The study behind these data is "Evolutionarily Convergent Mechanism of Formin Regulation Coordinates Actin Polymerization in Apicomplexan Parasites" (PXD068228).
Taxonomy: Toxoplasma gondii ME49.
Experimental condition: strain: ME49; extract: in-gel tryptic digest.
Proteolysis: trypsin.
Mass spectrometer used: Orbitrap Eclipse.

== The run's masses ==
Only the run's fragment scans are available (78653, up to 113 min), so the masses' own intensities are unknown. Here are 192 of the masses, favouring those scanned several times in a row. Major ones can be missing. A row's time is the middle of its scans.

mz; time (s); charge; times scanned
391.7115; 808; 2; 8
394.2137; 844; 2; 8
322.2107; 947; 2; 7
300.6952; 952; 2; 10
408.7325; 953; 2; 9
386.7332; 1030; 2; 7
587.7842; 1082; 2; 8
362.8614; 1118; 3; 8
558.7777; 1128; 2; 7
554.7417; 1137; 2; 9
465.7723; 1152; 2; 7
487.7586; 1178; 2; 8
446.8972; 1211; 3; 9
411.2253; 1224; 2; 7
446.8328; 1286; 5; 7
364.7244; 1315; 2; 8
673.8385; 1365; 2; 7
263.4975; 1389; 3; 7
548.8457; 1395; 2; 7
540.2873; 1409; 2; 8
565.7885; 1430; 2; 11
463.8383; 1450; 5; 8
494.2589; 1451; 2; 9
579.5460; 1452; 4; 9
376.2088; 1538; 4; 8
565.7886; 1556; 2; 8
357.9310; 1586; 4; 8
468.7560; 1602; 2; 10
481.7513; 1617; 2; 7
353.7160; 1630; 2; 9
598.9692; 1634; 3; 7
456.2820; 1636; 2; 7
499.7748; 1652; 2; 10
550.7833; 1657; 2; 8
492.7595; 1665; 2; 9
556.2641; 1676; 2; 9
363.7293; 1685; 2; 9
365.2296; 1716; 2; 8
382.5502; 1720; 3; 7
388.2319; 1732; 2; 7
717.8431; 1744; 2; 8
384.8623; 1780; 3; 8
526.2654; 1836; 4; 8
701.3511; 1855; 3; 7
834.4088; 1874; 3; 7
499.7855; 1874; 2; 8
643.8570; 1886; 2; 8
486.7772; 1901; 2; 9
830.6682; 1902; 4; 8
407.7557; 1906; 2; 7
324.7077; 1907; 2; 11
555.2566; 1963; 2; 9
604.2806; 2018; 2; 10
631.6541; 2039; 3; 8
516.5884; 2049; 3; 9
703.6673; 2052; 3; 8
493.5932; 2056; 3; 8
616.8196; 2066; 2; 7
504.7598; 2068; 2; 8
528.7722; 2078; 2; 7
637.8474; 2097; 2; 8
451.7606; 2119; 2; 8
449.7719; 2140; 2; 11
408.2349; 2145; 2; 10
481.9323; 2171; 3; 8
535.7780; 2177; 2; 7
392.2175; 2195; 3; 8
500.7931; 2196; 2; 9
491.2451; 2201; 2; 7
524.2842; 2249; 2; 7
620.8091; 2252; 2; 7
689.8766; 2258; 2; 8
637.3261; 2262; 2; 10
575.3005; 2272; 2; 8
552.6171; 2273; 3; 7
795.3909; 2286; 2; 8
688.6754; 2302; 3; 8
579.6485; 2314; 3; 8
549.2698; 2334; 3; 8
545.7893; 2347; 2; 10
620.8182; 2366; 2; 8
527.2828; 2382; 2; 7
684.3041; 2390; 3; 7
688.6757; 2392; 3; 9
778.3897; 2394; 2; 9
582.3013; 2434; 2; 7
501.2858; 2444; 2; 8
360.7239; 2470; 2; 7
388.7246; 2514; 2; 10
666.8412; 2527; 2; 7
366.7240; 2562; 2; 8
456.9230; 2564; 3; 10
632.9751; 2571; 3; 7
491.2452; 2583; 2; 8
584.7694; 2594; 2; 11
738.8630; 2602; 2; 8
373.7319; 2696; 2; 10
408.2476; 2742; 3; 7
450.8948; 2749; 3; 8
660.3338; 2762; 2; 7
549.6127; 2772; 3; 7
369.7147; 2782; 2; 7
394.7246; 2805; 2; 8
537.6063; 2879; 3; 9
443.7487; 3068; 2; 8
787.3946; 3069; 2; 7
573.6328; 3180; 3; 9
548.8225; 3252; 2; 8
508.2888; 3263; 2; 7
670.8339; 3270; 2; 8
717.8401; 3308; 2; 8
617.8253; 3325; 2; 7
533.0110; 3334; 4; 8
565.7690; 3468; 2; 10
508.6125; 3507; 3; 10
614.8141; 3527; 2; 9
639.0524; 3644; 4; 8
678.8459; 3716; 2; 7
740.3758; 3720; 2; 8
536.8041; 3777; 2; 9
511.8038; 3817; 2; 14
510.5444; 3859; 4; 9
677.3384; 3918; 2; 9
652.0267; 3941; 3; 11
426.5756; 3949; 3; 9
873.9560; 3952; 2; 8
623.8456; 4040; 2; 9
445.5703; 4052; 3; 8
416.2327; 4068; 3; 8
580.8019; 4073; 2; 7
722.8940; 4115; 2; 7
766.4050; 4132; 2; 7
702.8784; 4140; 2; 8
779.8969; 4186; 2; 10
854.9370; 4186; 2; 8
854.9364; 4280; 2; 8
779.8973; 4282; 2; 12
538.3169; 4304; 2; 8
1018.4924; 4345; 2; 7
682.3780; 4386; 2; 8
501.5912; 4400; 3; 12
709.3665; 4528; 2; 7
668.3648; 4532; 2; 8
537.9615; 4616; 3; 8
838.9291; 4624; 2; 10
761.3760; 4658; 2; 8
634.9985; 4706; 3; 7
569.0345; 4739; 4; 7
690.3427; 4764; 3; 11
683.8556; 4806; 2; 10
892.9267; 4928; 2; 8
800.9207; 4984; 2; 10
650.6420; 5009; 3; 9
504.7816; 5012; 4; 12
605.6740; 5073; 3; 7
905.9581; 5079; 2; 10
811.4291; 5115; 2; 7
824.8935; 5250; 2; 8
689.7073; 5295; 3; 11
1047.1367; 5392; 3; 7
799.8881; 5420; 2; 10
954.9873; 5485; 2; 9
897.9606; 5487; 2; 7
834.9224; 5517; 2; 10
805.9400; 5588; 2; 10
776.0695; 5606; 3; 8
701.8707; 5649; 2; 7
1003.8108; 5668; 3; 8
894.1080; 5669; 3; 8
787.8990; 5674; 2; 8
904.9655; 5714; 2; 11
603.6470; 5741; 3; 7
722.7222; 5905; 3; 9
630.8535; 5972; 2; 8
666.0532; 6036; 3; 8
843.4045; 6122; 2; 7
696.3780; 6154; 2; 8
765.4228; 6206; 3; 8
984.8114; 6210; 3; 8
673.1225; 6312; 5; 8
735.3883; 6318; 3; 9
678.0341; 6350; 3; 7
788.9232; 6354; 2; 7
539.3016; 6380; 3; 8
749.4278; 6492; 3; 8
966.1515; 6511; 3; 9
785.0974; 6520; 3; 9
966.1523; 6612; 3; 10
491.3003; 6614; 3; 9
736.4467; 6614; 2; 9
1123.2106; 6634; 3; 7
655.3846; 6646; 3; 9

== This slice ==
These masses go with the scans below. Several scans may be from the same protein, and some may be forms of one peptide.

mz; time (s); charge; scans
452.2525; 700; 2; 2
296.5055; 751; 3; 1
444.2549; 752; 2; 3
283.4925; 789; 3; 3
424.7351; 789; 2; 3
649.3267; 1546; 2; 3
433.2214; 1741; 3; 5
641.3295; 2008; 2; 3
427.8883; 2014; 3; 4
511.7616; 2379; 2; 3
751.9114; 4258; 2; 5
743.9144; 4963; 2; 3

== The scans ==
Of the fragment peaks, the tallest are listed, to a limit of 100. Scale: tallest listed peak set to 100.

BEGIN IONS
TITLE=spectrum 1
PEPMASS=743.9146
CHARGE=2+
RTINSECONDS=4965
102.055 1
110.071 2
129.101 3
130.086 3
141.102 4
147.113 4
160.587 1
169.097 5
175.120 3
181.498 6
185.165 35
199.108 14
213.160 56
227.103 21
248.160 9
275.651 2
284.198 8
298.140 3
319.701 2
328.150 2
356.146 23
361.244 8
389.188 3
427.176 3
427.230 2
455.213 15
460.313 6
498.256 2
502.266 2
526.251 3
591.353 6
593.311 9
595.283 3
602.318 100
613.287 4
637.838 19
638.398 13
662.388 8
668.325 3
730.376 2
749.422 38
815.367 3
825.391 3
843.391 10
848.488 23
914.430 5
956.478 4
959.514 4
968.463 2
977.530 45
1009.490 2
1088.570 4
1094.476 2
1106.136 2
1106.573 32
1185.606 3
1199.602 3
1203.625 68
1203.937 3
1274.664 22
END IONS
What each peak is:
147.113,y1
248.160,y2
361.244,y3
460.313,y4
591.353,y5
662.388,y6
749.422,y7
848.488,y8
977.530,y9
1106.573,y10
1203.625,y11
602.318,y11++
1274.664,y12
637.838,y12++
213.160,b2
284.198,b3
129.101,y1-H2O
130.086,y1-NH3
959.514,y9-H2O
1088.570,y10-H2O
593.311,y11-H2O++
185.165,a2
141.102,int(AP-CO)
169.097,int(AP)
199.108,int(PE-CO)
227.103,int(PE)
298.140,int(APE)
356.146,int(PEE)
389.188,int(VSAM)
455.213,int(PEEV)
613.287,int(PEEVSA)
102.055,immonium E
Best match: VLAPEEVSAMVLTK, 99%

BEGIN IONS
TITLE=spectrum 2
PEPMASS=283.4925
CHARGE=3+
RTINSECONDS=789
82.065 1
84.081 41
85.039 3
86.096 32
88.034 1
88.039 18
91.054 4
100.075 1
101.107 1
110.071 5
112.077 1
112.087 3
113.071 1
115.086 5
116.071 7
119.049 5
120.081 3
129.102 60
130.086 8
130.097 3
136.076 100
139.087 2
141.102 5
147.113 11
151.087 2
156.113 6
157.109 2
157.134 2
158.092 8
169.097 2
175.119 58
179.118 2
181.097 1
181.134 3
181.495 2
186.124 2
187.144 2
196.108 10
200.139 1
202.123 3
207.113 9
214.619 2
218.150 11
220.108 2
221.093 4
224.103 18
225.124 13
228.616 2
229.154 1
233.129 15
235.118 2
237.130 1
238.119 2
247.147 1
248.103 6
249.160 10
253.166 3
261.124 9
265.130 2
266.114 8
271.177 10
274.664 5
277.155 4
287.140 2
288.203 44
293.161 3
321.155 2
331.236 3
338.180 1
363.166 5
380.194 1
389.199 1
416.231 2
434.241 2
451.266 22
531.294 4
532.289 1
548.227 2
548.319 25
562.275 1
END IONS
What each peak is:
175.119,y1
288.203,y2
451.266,y3
548.319,y4
274.664,y4++
157.109,y1-H2O
158.092,y1-NH3
271.177,y2-NH3
434.241,y3-NH3
531.294,y4-NH3
380.194,b4-H2O
88.039,a1
186.124,int(GK)
233.129,int(PY-CO)
249.160,int(YI-CO)
261.124,int(PY)
277.155,int(YI)
84.081,immonium K-NH3
86.096,immonium L/I
101.107,immonium K
112.087,immonium R-NH3
136.076,immonium Y
Best match: DGKPYIR, 95%

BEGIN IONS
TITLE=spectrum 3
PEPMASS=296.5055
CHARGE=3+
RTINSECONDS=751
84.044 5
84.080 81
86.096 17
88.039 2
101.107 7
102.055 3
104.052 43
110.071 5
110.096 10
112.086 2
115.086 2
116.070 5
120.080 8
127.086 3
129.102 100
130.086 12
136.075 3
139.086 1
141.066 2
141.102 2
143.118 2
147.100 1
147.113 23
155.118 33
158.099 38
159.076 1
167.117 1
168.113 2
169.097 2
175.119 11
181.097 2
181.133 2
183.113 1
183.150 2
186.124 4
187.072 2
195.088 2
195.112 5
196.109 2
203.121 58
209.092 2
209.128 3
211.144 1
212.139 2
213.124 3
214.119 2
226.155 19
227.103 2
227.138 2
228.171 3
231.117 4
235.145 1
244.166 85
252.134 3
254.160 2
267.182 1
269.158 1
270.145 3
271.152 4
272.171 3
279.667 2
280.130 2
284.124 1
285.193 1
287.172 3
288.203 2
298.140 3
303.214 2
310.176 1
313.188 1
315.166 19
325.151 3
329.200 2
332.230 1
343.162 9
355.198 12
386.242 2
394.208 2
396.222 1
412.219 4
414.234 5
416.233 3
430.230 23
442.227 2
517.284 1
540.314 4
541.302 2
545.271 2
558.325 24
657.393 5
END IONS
What each peak is:
147.113,y1
244.166,y2
430.230,y4
558.325,y5
279.667,y5++
657.393,y6
329.200,y6++
231.117,b2
129.102,y1-H2O
130.086,y1-NH3
226.155,y2-H2O
227.138,y2-NH3
355.198,y3-H2O
412.219,y4-H2O
540.314,y5-H2O
541.302,y5-NH3
271.152,y5-NH3++
203.121,a2
284.124,int(GEP)
285.193,int(VKG)
315.166,int(KGE)
414.234,int(VKGE)
416.233,int(MVKG)
84.044,immonium E-H2O
84.080,immonium K-NH3
101.107,immonium K
102.055,immonium E
104.052,immonium M
Best match: VMVKGEPK, 99%

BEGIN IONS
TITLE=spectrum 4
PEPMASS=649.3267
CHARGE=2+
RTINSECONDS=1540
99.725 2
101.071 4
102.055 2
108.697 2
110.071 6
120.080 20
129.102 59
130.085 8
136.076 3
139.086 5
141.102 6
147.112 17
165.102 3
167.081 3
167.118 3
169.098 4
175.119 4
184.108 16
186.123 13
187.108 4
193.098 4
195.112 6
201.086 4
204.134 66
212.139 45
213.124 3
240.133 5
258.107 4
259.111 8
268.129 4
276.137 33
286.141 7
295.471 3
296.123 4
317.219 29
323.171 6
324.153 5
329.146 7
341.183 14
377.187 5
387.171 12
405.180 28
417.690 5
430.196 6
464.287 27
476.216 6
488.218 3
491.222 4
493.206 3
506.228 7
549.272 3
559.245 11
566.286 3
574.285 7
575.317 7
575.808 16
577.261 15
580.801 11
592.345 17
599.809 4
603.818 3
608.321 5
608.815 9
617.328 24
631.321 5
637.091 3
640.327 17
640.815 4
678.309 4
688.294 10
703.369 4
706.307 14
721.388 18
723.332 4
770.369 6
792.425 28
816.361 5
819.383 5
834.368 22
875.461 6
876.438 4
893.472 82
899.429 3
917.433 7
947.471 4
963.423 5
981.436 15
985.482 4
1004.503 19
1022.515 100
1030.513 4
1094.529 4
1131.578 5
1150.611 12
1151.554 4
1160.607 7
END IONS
What each peak is:
147.112,y1
204.134,y2
317.219,y3
464.287,y4
592.345,y5
721.388,y6
792.425,y7
893.472,y8
1022.515,y9
1150.611,y10
575.808,y10++
276.137,b2
405.180,b3
506.228,b4
577.261,b5
706.307,b6
834.368,b7
417.690,b7++
981.436,b8
491.222,b8++
1094.529,b9
129.102,y1-H2O
130.085,y1-NH3
186.123,y2-H2O
187.108,y2-NH3
575.317,y5-NH3
875.461,y8-H2O
876.438,y8-NH3
1004.503,y9-H2O
212.139,b2-CH4SO
259.111,b2-NH3
341.183,b3-CH4SO
387.171,b3-H2O
488.218,b4-H2O
688.294,b6-H2O
770.369,b7-CH4SO
816.361,b7-H2O
917.433,b8-CH4SO
963.423,b8-H2O
1030.513,b9-CH4SO
377.187,a3
549.272,a5
678.309,a6
617.328,parent-CH4SO++
640.327,parent-H2O++
640.815,parent-NH3++
201.086,int(AE)
258.107,int(EQ)
329.146,int(AEQ)
430.196,int(TAEQ)
476.216,int(AEQF)
101.071,immonium Q
102.055,immonium E
120.080,immonium F
Best match: M(ox)KETAEQFLGK, 99%

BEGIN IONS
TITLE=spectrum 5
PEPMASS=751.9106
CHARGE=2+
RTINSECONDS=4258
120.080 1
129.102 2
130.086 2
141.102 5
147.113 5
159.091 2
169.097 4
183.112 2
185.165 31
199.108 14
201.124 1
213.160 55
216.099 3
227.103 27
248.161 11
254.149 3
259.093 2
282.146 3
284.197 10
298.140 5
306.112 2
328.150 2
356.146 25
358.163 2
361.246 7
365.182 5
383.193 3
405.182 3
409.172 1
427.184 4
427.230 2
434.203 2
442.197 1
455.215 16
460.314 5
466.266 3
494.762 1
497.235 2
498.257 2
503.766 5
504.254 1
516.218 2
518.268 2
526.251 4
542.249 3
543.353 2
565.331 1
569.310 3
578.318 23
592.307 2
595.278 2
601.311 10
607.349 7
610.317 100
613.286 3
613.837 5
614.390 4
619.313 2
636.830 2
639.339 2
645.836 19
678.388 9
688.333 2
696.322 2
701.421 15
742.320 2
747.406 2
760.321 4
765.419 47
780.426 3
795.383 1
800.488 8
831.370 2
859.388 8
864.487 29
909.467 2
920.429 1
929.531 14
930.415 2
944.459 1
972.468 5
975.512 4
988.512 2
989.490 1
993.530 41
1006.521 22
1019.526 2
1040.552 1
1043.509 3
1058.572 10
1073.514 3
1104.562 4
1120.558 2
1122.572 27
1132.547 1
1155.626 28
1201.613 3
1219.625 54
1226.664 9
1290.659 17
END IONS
Compared with scan 1, the neutral mass is about 15.99 Da heavier. Shared peaks include scan 1's b2, b3, y1, y2, y3 and y4. Shifted by that mass: that scan's y5 to 607.349, y6 to 678.388, y7 to 765.419, y8 to 864.487, y9 to 993.530.
What each peak is:
147.113,y1
248.161,y2
361.246,y3
460.314,y4
607.349,y5
678.388,y6
765.419,y7
864.487,y8
993.530,y9
1122.572,y10
1219.625,y11
610.317,y11++
1290.659,y12
645.836,y12++
213.160,b2
284.197,b3
639.339,b6
1043.509,b10
129.102,y1-H2O
130.086,y1-NH3
543.353,y5-CH4SO
614.390,y6-CH4SO
701.421,y7-CH4SO
747.406,y7-H2O
800.488,y8-CH4SO
929.531,y9-CH4SO
975.512,y9-H2O
1058.572,y10-CH4SO
1104.562,y10-H2O
1155.626,y11-CH4SO
1201.613,y11-H2O
578.318,y11-CH4SO++
601.311,y11-H2O++
1226.664,y12-CH4SO
613.837,y12-CH4SO++
636.830,y12-H2O++
185.165,a2
141.102,int(AP-CO)
169.097,int(AP)
199.108,int(PE-CO)
227.103,int(PE)
259.093,int(EE)
298.140,int(APE)
306.112,int(SAM(ox))
356.146,int(PEE)
358.163,int(EEV)
405.182,int(VSAM(ox))
427.184,int(APEE)
455.215,int(PEEV)
542.249,int(PEEVS)
613.286,int(PEEVSA)
Best match: VLAPEEVSAM(ox)VLTK, 99%

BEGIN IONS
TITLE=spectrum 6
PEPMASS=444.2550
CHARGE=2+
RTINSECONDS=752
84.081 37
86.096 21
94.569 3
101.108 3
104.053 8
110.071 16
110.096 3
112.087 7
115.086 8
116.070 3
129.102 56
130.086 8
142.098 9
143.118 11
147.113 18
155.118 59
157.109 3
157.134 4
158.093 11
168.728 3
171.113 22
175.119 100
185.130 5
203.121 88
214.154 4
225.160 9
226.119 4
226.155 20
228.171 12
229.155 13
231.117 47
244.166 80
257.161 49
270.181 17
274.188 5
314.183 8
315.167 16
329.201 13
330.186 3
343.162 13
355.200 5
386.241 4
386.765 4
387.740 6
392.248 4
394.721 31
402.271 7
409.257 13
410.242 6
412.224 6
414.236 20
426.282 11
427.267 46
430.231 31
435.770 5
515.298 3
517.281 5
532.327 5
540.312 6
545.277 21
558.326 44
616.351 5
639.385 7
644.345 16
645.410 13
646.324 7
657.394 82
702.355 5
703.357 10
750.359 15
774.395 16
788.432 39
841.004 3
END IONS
Same neutral mass as scan 3, at another charge and at about the same time. The peaks in common include that scan's b2, y1, y2, y4, y5, y6 and y6++.
What each peak is:
147.113,y1
244.166,y2
430.231,y4
558.326,y5
657.394,y6
329.201,y6++
788.432,y7
394.721,y7++
231.117,b2
330.186,b3
515.298,b5
644.345,b6
129.102,y1-H2O
130.086,y1-NH3
226.155,y2-H2O
355.200,y3-H2O
412.224,y4-H2O
540.312,y5-H2O
639.385,y6-H2O
203.121,a2
616.351,a6
228.171,int(VK)
315.167,int(KGE)
414.236,int(VKGE)
84.081,immonium K-NH3
101.108,immonium K
104.053,immonium M
Best match: VMVKGEPK, 99%

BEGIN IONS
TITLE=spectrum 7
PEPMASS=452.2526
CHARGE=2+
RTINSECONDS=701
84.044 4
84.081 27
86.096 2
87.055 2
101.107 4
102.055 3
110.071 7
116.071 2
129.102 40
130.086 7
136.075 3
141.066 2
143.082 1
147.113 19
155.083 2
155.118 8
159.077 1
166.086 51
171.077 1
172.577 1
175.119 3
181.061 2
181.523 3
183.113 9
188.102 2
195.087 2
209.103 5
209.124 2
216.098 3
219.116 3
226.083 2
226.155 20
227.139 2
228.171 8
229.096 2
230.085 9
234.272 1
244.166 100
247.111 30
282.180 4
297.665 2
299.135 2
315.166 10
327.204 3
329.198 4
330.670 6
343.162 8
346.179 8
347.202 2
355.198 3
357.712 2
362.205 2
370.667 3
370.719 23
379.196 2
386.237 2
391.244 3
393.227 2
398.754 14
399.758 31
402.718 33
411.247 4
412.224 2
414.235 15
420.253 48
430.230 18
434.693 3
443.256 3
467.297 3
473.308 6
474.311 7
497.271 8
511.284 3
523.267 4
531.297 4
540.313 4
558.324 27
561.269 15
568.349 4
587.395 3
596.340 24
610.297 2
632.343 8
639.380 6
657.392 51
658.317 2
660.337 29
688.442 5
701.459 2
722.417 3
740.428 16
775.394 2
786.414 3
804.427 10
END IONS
Compared with scan 6, the neutral mass is about 16.00 Da heavier. Shared peaks include scan 6's y1, y2, y4, y5, y6 and y6++. Moved by the same mass: that scan's b2 to 247.111, b3 to 346.179, b5 to 531.297, b6 to 660.337, y7 to 804.427.
What each peak is:
147.113,y1
244.166,y2
430.230,y4
558.324,y5
657.392,y6
329.198,y6++
804.427,y7
402.718,y7++
247.111,b2
346.179,b3
531.297,b5
660.337,b6
330.670,b6++
379.196,b7++
129.102,y1-H2O
130.086,y1-NH3
226.155,y2-H2O
227.139,y2-NH3
355.198,y3-H2O
540.313,y5-H2O
639.380,y6-H2O
740.428,y7-CH4SO
786.414,y7-H2O
370.719,y7-CH4SO++
183.113,b2-CH4SO
282.180,b3-CH4SO
467.297,b5-CH4SO
596.340,b6-CH4SO
219.116,a2
632.343,a6
420.253,parent-CH4SO++
228.171,int(VK)
315.166,int(KGE)
414.235,int(VKGE)
84.044,immonium E-H2O
84.081,immonium K-NH3
101.107,immonium K
102.055,immonium E
Best match: VM(ox)VKGEPK, 99%

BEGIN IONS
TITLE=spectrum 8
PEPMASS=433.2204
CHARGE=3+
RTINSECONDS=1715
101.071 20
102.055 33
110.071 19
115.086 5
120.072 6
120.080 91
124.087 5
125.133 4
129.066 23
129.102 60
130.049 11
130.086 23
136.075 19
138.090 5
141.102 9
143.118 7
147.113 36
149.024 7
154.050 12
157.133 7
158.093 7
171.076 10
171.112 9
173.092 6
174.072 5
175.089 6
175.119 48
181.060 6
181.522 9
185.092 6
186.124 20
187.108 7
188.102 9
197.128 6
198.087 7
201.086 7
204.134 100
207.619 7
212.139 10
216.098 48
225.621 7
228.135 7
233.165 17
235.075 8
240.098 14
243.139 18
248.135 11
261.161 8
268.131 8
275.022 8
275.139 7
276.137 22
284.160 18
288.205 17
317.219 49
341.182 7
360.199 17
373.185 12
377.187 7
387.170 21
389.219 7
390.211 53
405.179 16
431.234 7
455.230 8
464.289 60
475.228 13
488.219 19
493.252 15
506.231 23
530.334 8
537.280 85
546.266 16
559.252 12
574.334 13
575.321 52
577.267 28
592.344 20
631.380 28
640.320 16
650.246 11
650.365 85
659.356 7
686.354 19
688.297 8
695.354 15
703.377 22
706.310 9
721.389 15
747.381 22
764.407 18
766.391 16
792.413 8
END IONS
Same neutral mass as scan 4, in a different charge state, but 3 min later. The peaks in common include that scan's b6, y1, y2, y3, y4, y5, y6 and y7.
What each peak is:
147.113,y1
204.134,y2
317.219,y3
464.289,y4
592.344,y5
721.389,y6
792.413,y7
276.137,b2
405.179,b3
506.231,b4
577.267,b5
706.310,b6
129.102,y1-H2O
130.086,y1-NH3
186.124,y2-H2O
187.108,y2-NH3
575.321,y5-NH3
703.377,y6-H2O
212.139,b2-CH4SO
341.182,b3-CH4SO
387.170,b3-H2O
488.219,b4-H2O
559.252,b5-H2O
688.297,b6-H2O
377.187,a3
389.219,int(QFL)
101.071,immonium Q
102.055,immonium E
120.080,immonium F
Best match: M(ox)KETAEQFLGK, 99%
Probable second peptide in the scan: HAQGVFLADGAGR [z=3] - y1 175.119, y4 360.199, y5 475.228, b5 493.252, y6 546.266, b6 640.320

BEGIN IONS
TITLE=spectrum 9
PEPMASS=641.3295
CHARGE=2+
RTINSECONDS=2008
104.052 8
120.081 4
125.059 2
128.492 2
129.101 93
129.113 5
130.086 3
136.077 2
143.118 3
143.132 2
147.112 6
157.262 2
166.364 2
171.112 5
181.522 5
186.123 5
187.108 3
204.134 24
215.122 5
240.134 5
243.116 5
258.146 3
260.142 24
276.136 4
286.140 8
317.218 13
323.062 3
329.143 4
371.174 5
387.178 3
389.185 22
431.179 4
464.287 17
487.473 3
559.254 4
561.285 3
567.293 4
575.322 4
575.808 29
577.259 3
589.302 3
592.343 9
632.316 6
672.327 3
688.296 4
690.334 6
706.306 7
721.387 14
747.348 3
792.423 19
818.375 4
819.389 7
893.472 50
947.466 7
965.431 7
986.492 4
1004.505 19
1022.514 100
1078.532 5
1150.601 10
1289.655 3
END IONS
Against scan 4, the neutral mass is about 15.99 Da lighter. Recurring here: scan 4's y4, y5, y6, y7, y8, y9, y10 and y10++. Shifted by that mass: that scan's b2 to 260.142, b3 to 389.185, b7 to 818.375, b8 to 965.431, b9 to 1078.532.
What each peak is:
147.112,y1
204.134,y2
317.218,y3
464.287,y4
592.343,y5
721.387,y6
792.423,y7
893.472,y8
1022.514,y9
1150.601,y10
575.808,y10++
260.142,b2
389.185,b3
818.375,b7
965.431,b8
1078.532,b9
129.101,y1-H2O
130.086,y1-NH3
186.123,y2-H2O
187.108,y2-NH3
575.322,y5-NH3
1004.505,y9-H2O
567.293,y10-NH3++
243.116,b2-NH3
371.174,b3-H2O
632.316,parent-H2O++
143.118,int(LG-CO)
171.112,int(LG)
240.134,int(KE-H2O)
258.146,int(KE)
276.136,int(QF)
329.143,int(AEQ)
431.179,int(ETAE)
104.052,immonium M
120.081,immonium F
Best match: MKETAEQFLGK, 99%

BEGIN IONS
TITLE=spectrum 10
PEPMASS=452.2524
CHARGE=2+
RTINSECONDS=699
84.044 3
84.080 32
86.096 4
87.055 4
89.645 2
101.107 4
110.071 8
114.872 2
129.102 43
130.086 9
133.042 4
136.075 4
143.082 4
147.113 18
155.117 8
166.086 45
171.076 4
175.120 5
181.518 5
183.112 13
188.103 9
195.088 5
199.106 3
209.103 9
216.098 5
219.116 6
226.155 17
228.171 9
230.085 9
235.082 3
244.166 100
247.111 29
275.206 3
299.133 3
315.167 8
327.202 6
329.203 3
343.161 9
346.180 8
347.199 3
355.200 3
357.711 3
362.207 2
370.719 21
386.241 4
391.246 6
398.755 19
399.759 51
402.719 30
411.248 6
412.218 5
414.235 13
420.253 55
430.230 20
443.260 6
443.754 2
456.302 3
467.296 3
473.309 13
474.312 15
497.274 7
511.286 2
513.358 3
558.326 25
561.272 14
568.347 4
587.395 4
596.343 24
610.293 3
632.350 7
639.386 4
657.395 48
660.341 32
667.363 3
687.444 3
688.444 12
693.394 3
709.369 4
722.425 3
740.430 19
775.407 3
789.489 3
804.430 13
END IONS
The same precursor as scan 7 and at about the same time. The peaks in common include that scan's y1, y2, y4, y5, y6, y6++, y7 and y7++.
What each peak is:
147.113,y1
244.166,y2
430.230,y4
558.326,y5
657.395,y6
329.203,y6++
804.430,y7
402.719,y7++
247.111,b2
346.180,b3
660.341,b6
129.102,y1-H2O
130.086,y1-NH3
226.155,y2-H2O
355.200,y3-H2O
412.218,y4-H2O
639.386,y6-H2O
740.430,y7-CH4SO
370.719,y7-CH4SO++
183.112,b2-CH4SO
467.296,b5-CH4SO
596.343,b6-CH4SO
693.394,b7-CH4SO
219.116,a2
420.253,parent-CH4SO++
315.167,int(KGE)
414.235,int(VKGE)
84.044,immonium E-H2O
84.080,immonium K-NH3
101.107,immonium K
Best match: VM(ox)VKGEPK, 99%

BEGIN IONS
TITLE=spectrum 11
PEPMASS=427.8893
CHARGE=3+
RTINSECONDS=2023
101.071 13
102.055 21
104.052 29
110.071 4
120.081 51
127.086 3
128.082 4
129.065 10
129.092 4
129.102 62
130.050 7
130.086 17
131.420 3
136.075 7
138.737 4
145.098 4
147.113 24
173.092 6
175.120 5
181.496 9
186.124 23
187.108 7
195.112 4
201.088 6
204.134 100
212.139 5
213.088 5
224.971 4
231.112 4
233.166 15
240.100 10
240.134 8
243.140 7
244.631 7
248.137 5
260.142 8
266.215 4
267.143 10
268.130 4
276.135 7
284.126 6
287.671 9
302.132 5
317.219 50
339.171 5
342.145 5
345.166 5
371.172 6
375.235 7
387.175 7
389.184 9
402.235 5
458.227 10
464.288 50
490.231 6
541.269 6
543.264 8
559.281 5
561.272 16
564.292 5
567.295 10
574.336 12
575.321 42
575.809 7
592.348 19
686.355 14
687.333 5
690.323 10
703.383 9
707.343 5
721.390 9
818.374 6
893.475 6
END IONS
Same neutral mass as scan 9, in a different charge state and at about the same time. The peaks in common include that scan's y1, y2, y3, y4, y5, y6, y8 and y10++.
What each peak is:
147.113,y1
204.134,y2
317.219,y3
464.288,y4
592.348,y5
721.390,y6
893.475,y8
575.809,y10++
260.142,b2
389.184,b3
490.231,b4
561.272,b5
690.323,b6
818.374,b7
129.102,y1-H2O
130.086,y1-NH3
186.124,y2-H2O
187.108,y2-NH3
575.321,y5-NH3
703.383,y6-H2O
567.295,y10-NH3++
371.172,b3-H2O
543.264,b5-H2O
145.098,int(TA-CO)
173.092,int(TA)
201.088,int(AE)
276.135,int(QF)
101.071,immonium Q
102.055,immonium E
104.052,immonium M
120.081,immonium F
Best match: MKETAEQFLGK, 99%

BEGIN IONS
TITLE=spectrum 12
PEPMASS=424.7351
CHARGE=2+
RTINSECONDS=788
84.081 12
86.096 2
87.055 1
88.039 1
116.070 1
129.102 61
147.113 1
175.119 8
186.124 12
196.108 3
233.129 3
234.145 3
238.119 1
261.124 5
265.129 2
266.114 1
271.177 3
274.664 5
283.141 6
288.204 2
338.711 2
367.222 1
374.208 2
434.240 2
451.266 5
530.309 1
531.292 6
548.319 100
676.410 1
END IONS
The same neutral mass as scan 2, at another charge and at about the same time. Shared peaks include scan 2's y1, y2, y3, y4 and y4++.
What each peak is:
175.119,y1
288.204,y2
451.266,y3
548.319,y4
274.664,y4++
676.410,y5
338.711,y5++
367.222,y6++
271.177,y2-NH3
434.240,y3-NH3
530.309,y4-H2O
531.292,y4-NH3
283.141,b3-H2O
88.039,a1
186.124,int(GK)
233.129,int(PY-CO)
261.124,int(PY)
374.208,int(PYI)
84.081,immonium K-NH3
86.096,immonium L/I
Best match: DGKPYIR, 99%

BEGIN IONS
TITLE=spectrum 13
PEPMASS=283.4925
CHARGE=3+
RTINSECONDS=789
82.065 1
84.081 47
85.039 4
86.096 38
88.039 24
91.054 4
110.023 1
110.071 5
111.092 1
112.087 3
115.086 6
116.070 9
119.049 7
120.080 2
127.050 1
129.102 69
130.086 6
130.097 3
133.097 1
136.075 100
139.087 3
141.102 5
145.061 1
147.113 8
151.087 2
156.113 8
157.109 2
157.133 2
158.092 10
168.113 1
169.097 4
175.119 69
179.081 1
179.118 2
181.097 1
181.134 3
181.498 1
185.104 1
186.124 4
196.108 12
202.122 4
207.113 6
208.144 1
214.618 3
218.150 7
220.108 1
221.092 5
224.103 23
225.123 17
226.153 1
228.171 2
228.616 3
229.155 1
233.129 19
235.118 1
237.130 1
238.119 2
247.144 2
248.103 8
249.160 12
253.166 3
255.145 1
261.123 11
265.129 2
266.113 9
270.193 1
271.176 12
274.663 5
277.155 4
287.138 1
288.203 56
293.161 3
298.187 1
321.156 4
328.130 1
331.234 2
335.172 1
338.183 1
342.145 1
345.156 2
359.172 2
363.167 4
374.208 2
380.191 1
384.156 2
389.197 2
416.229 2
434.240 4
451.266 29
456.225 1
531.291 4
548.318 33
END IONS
The same precursor as scan 2 and at about the same time. Shared peaks include that scan's y1, y2, y3, y4 and y4++.
What each peak is:
175.119,y1
288.203,y2
451.266,y3
548.318,y4
274.663,y4++
157.109,y1-H2O
158.092,y1-NH3
270.193,y2-H2O
271.176,y2-NH3
434.240,y3-NH3
531.291,y4-NH3
380.191,b4-H2O
88.039,a1
145.061,a2
186.124,int(GK)
226.153,int(KP)
233.129,int(PY-CO)
249.160,int(YI-CO)
261.123,int(PY)
277.155,int(YI)
374.208,int(PYI)
84.081,immonium K-NH3
86.096,immonium L/I
112.087,immonium R-NH3
136.075,immonium Y
Best match: DGKPYIR, 95%

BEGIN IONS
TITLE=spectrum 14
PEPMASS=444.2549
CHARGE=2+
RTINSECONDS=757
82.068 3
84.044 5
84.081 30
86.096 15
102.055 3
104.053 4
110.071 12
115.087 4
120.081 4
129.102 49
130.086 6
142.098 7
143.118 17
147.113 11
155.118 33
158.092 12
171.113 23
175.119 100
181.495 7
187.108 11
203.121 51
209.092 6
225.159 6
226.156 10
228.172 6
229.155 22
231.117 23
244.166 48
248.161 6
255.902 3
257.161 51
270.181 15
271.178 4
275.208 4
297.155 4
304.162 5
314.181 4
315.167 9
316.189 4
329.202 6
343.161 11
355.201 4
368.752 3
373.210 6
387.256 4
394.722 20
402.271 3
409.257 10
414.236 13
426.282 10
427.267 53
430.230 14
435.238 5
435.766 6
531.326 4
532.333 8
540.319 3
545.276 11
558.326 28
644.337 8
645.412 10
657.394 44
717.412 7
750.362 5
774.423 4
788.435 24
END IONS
The same precursor as scan 6 and at about the same time. The peaks in common include scan 6's y1, y2, y4, y5, y6, y6++, y7 and y7++.
What each peak is:
147.113,y1
244.166,y2
373.210,y3
430.230,y4
558.326,y5
657.394,y6
329.202,y6++
788.435,y7
394.722,y7++
231.117,b2
129.102,y1-H2O
130.086,y1-NH3
226.156,y2-H2O
355.201,y3-H2O
540.319,y5-H2O
203.121,a2
297.155,int(KGE-H2O)
315.167,int(KGE)
414.236,int(VKGE)
84.044,immonium E-H2O
84.081,immonium K-NH3
102.055,immonium E
104.053,immonium M
Best match: VMVKGEPK, 99%

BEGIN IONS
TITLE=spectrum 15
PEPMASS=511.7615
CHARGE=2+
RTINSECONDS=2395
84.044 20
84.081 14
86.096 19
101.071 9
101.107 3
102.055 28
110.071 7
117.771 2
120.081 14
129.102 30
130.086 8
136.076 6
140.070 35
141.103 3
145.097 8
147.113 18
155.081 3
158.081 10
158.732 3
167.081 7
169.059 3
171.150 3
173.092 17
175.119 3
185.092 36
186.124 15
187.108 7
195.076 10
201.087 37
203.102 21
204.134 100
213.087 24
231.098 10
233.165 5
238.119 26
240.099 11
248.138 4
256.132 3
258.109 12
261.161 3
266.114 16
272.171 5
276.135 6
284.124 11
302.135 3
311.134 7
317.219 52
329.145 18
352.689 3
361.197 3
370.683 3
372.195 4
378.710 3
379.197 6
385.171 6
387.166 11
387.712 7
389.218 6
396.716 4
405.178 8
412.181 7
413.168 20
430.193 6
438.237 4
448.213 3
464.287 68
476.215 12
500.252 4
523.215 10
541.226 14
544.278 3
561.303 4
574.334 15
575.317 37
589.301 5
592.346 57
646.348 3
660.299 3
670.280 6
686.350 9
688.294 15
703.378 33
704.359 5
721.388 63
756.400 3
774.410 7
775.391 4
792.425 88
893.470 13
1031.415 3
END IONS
Compared with scan 9, this peptide measures about 259.14 Da lighter. The peaks in common include that scan's y1, y2, y3, y4, y5, y6, y7 and y8.
What each peak is:
147.113,y1
204.134,y2
317.219,y3
464.287,y4
592.346,y5
721.388,y6
361.197,y6++
792.425,y7
396.716,y7++
893.470,y8
231.098,b2
302.135,b3
129.102,y1-H2O
130.086,y1-NH3
186.124,y2-H2O
187.108,y2-NH3
575.317,y5-NH3
703.378,y6-H2O
704.359,y6-NH3
774.410,y7-H2O
775.391,y7-NH3
387.712,y7-H2O++
438.237,y8-H2O++
213.087,b2-H2O
284.124,b3-H2O
413.168,b4-H2O
541.226,b5-H2O
688.294,b6-H2O
102.055,a1
203.102,a2
145.097,int(TA-CO)
155.081,int(TA-H2O)
173.092,int(TA)
201.087,int(AE)
233.165,int(FL-CO)
240.099,int(EQ-H2O)
248.138,int(QF-CO)
258.109,int(EQ)
261.161,int(FL)
276.135,int(QF)
311.134,int(AEQ-H2O)
329.145,int(AEQ)
387.166,int(EQF-H2O)
389.218,int(QFL)
405.178,int(EQF)
430.193,int(TAEQ)
476.215,int(AEQF)
84.044,immonium E-H2O
84.081,immonium K-NH3
86.096,immonium L/I
101.071,immonium Q
101.107,immonium K
120.081,immonium F
Best match: ETAEQFLGK, 99%

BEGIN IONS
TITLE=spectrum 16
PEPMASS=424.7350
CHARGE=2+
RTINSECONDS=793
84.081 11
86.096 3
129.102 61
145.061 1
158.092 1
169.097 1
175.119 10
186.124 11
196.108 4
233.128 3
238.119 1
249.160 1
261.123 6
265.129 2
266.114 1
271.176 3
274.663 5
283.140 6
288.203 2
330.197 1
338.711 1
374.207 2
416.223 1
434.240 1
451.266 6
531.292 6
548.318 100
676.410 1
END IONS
The same precursor as scan 12 and at about the same time. Recurring here: that scan's y1, y2, y3, y4, y4++, y5 and y5++.
What each peak is:
175.119,y1
288.203,y2
451.266,y3
548.318,y4
274.663,y4++
676.410,y5
338.711,y5++
158.092,y1-NH3
271.176,y2-NH3
434.240,y3-NH3
531.292,y4-NH3
330.197,y5-NH3++
283.140,b3-H2O
145.061,a2
416.223,parent-NH3++
186.124,int(GK)
233.128,int(PY-CO)
261.123,int(PY)
374.207,int(PYI)
84.081,immonium K-NH3
86.096,immonium L/I
Best match: DGKPYIR, 99%

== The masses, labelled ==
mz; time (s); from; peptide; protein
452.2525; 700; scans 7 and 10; VM(ox)VKGEPK; Chaperonin protein BiP (A0A125YJG5)
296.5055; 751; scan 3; VMVKGEPK; Chaperonin protein BiP (A0A125YJG5)
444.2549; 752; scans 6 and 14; VMVKGEPK; Chaperonin protein BiP (A0A125YJG5)
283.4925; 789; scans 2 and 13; DGKPYIR; Chaperonin protein BiP (A0A125YJG5)
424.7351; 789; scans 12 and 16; DGKPYIR; Chaperonin protein BiP (A0A125YJG5)
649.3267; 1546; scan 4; M(ox)KETAEQFLGK; Chaperonin protein BiP (A0A125YJG5)
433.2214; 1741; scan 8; M(ox)KETAEQFLGK; Chaperonin protein BiP (A0A125YJG5)
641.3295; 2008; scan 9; MKETAEQFLGK; Chaperonin protein BiP (A0A125YJG5)
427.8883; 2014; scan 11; MKETAEQFLGK; Chaperonin protein BiP (A0A125YJG5)
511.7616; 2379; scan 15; ETAEQFLGK; Chaperonin protein BiP (A0A125YJG5)
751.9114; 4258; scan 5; VLAPEEVSAM(ox)VLTK; Chaperonin protein BiP (A0A125YJG5)
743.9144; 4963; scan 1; VLAPEEVSAMVLTK; Chaperonin protein BiP (A0A125YJG5)

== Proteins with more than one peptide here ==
- Scans 1, 2, 3, 4, 5, 6, 7, 8, 9, 10, 11, 12, 13, 14, 15 and 16: 5 peptides of Chaperonin protein BiP (TGME49_311720, A0A125YJG5). These scans cover residues 133-172 of its 668 residues.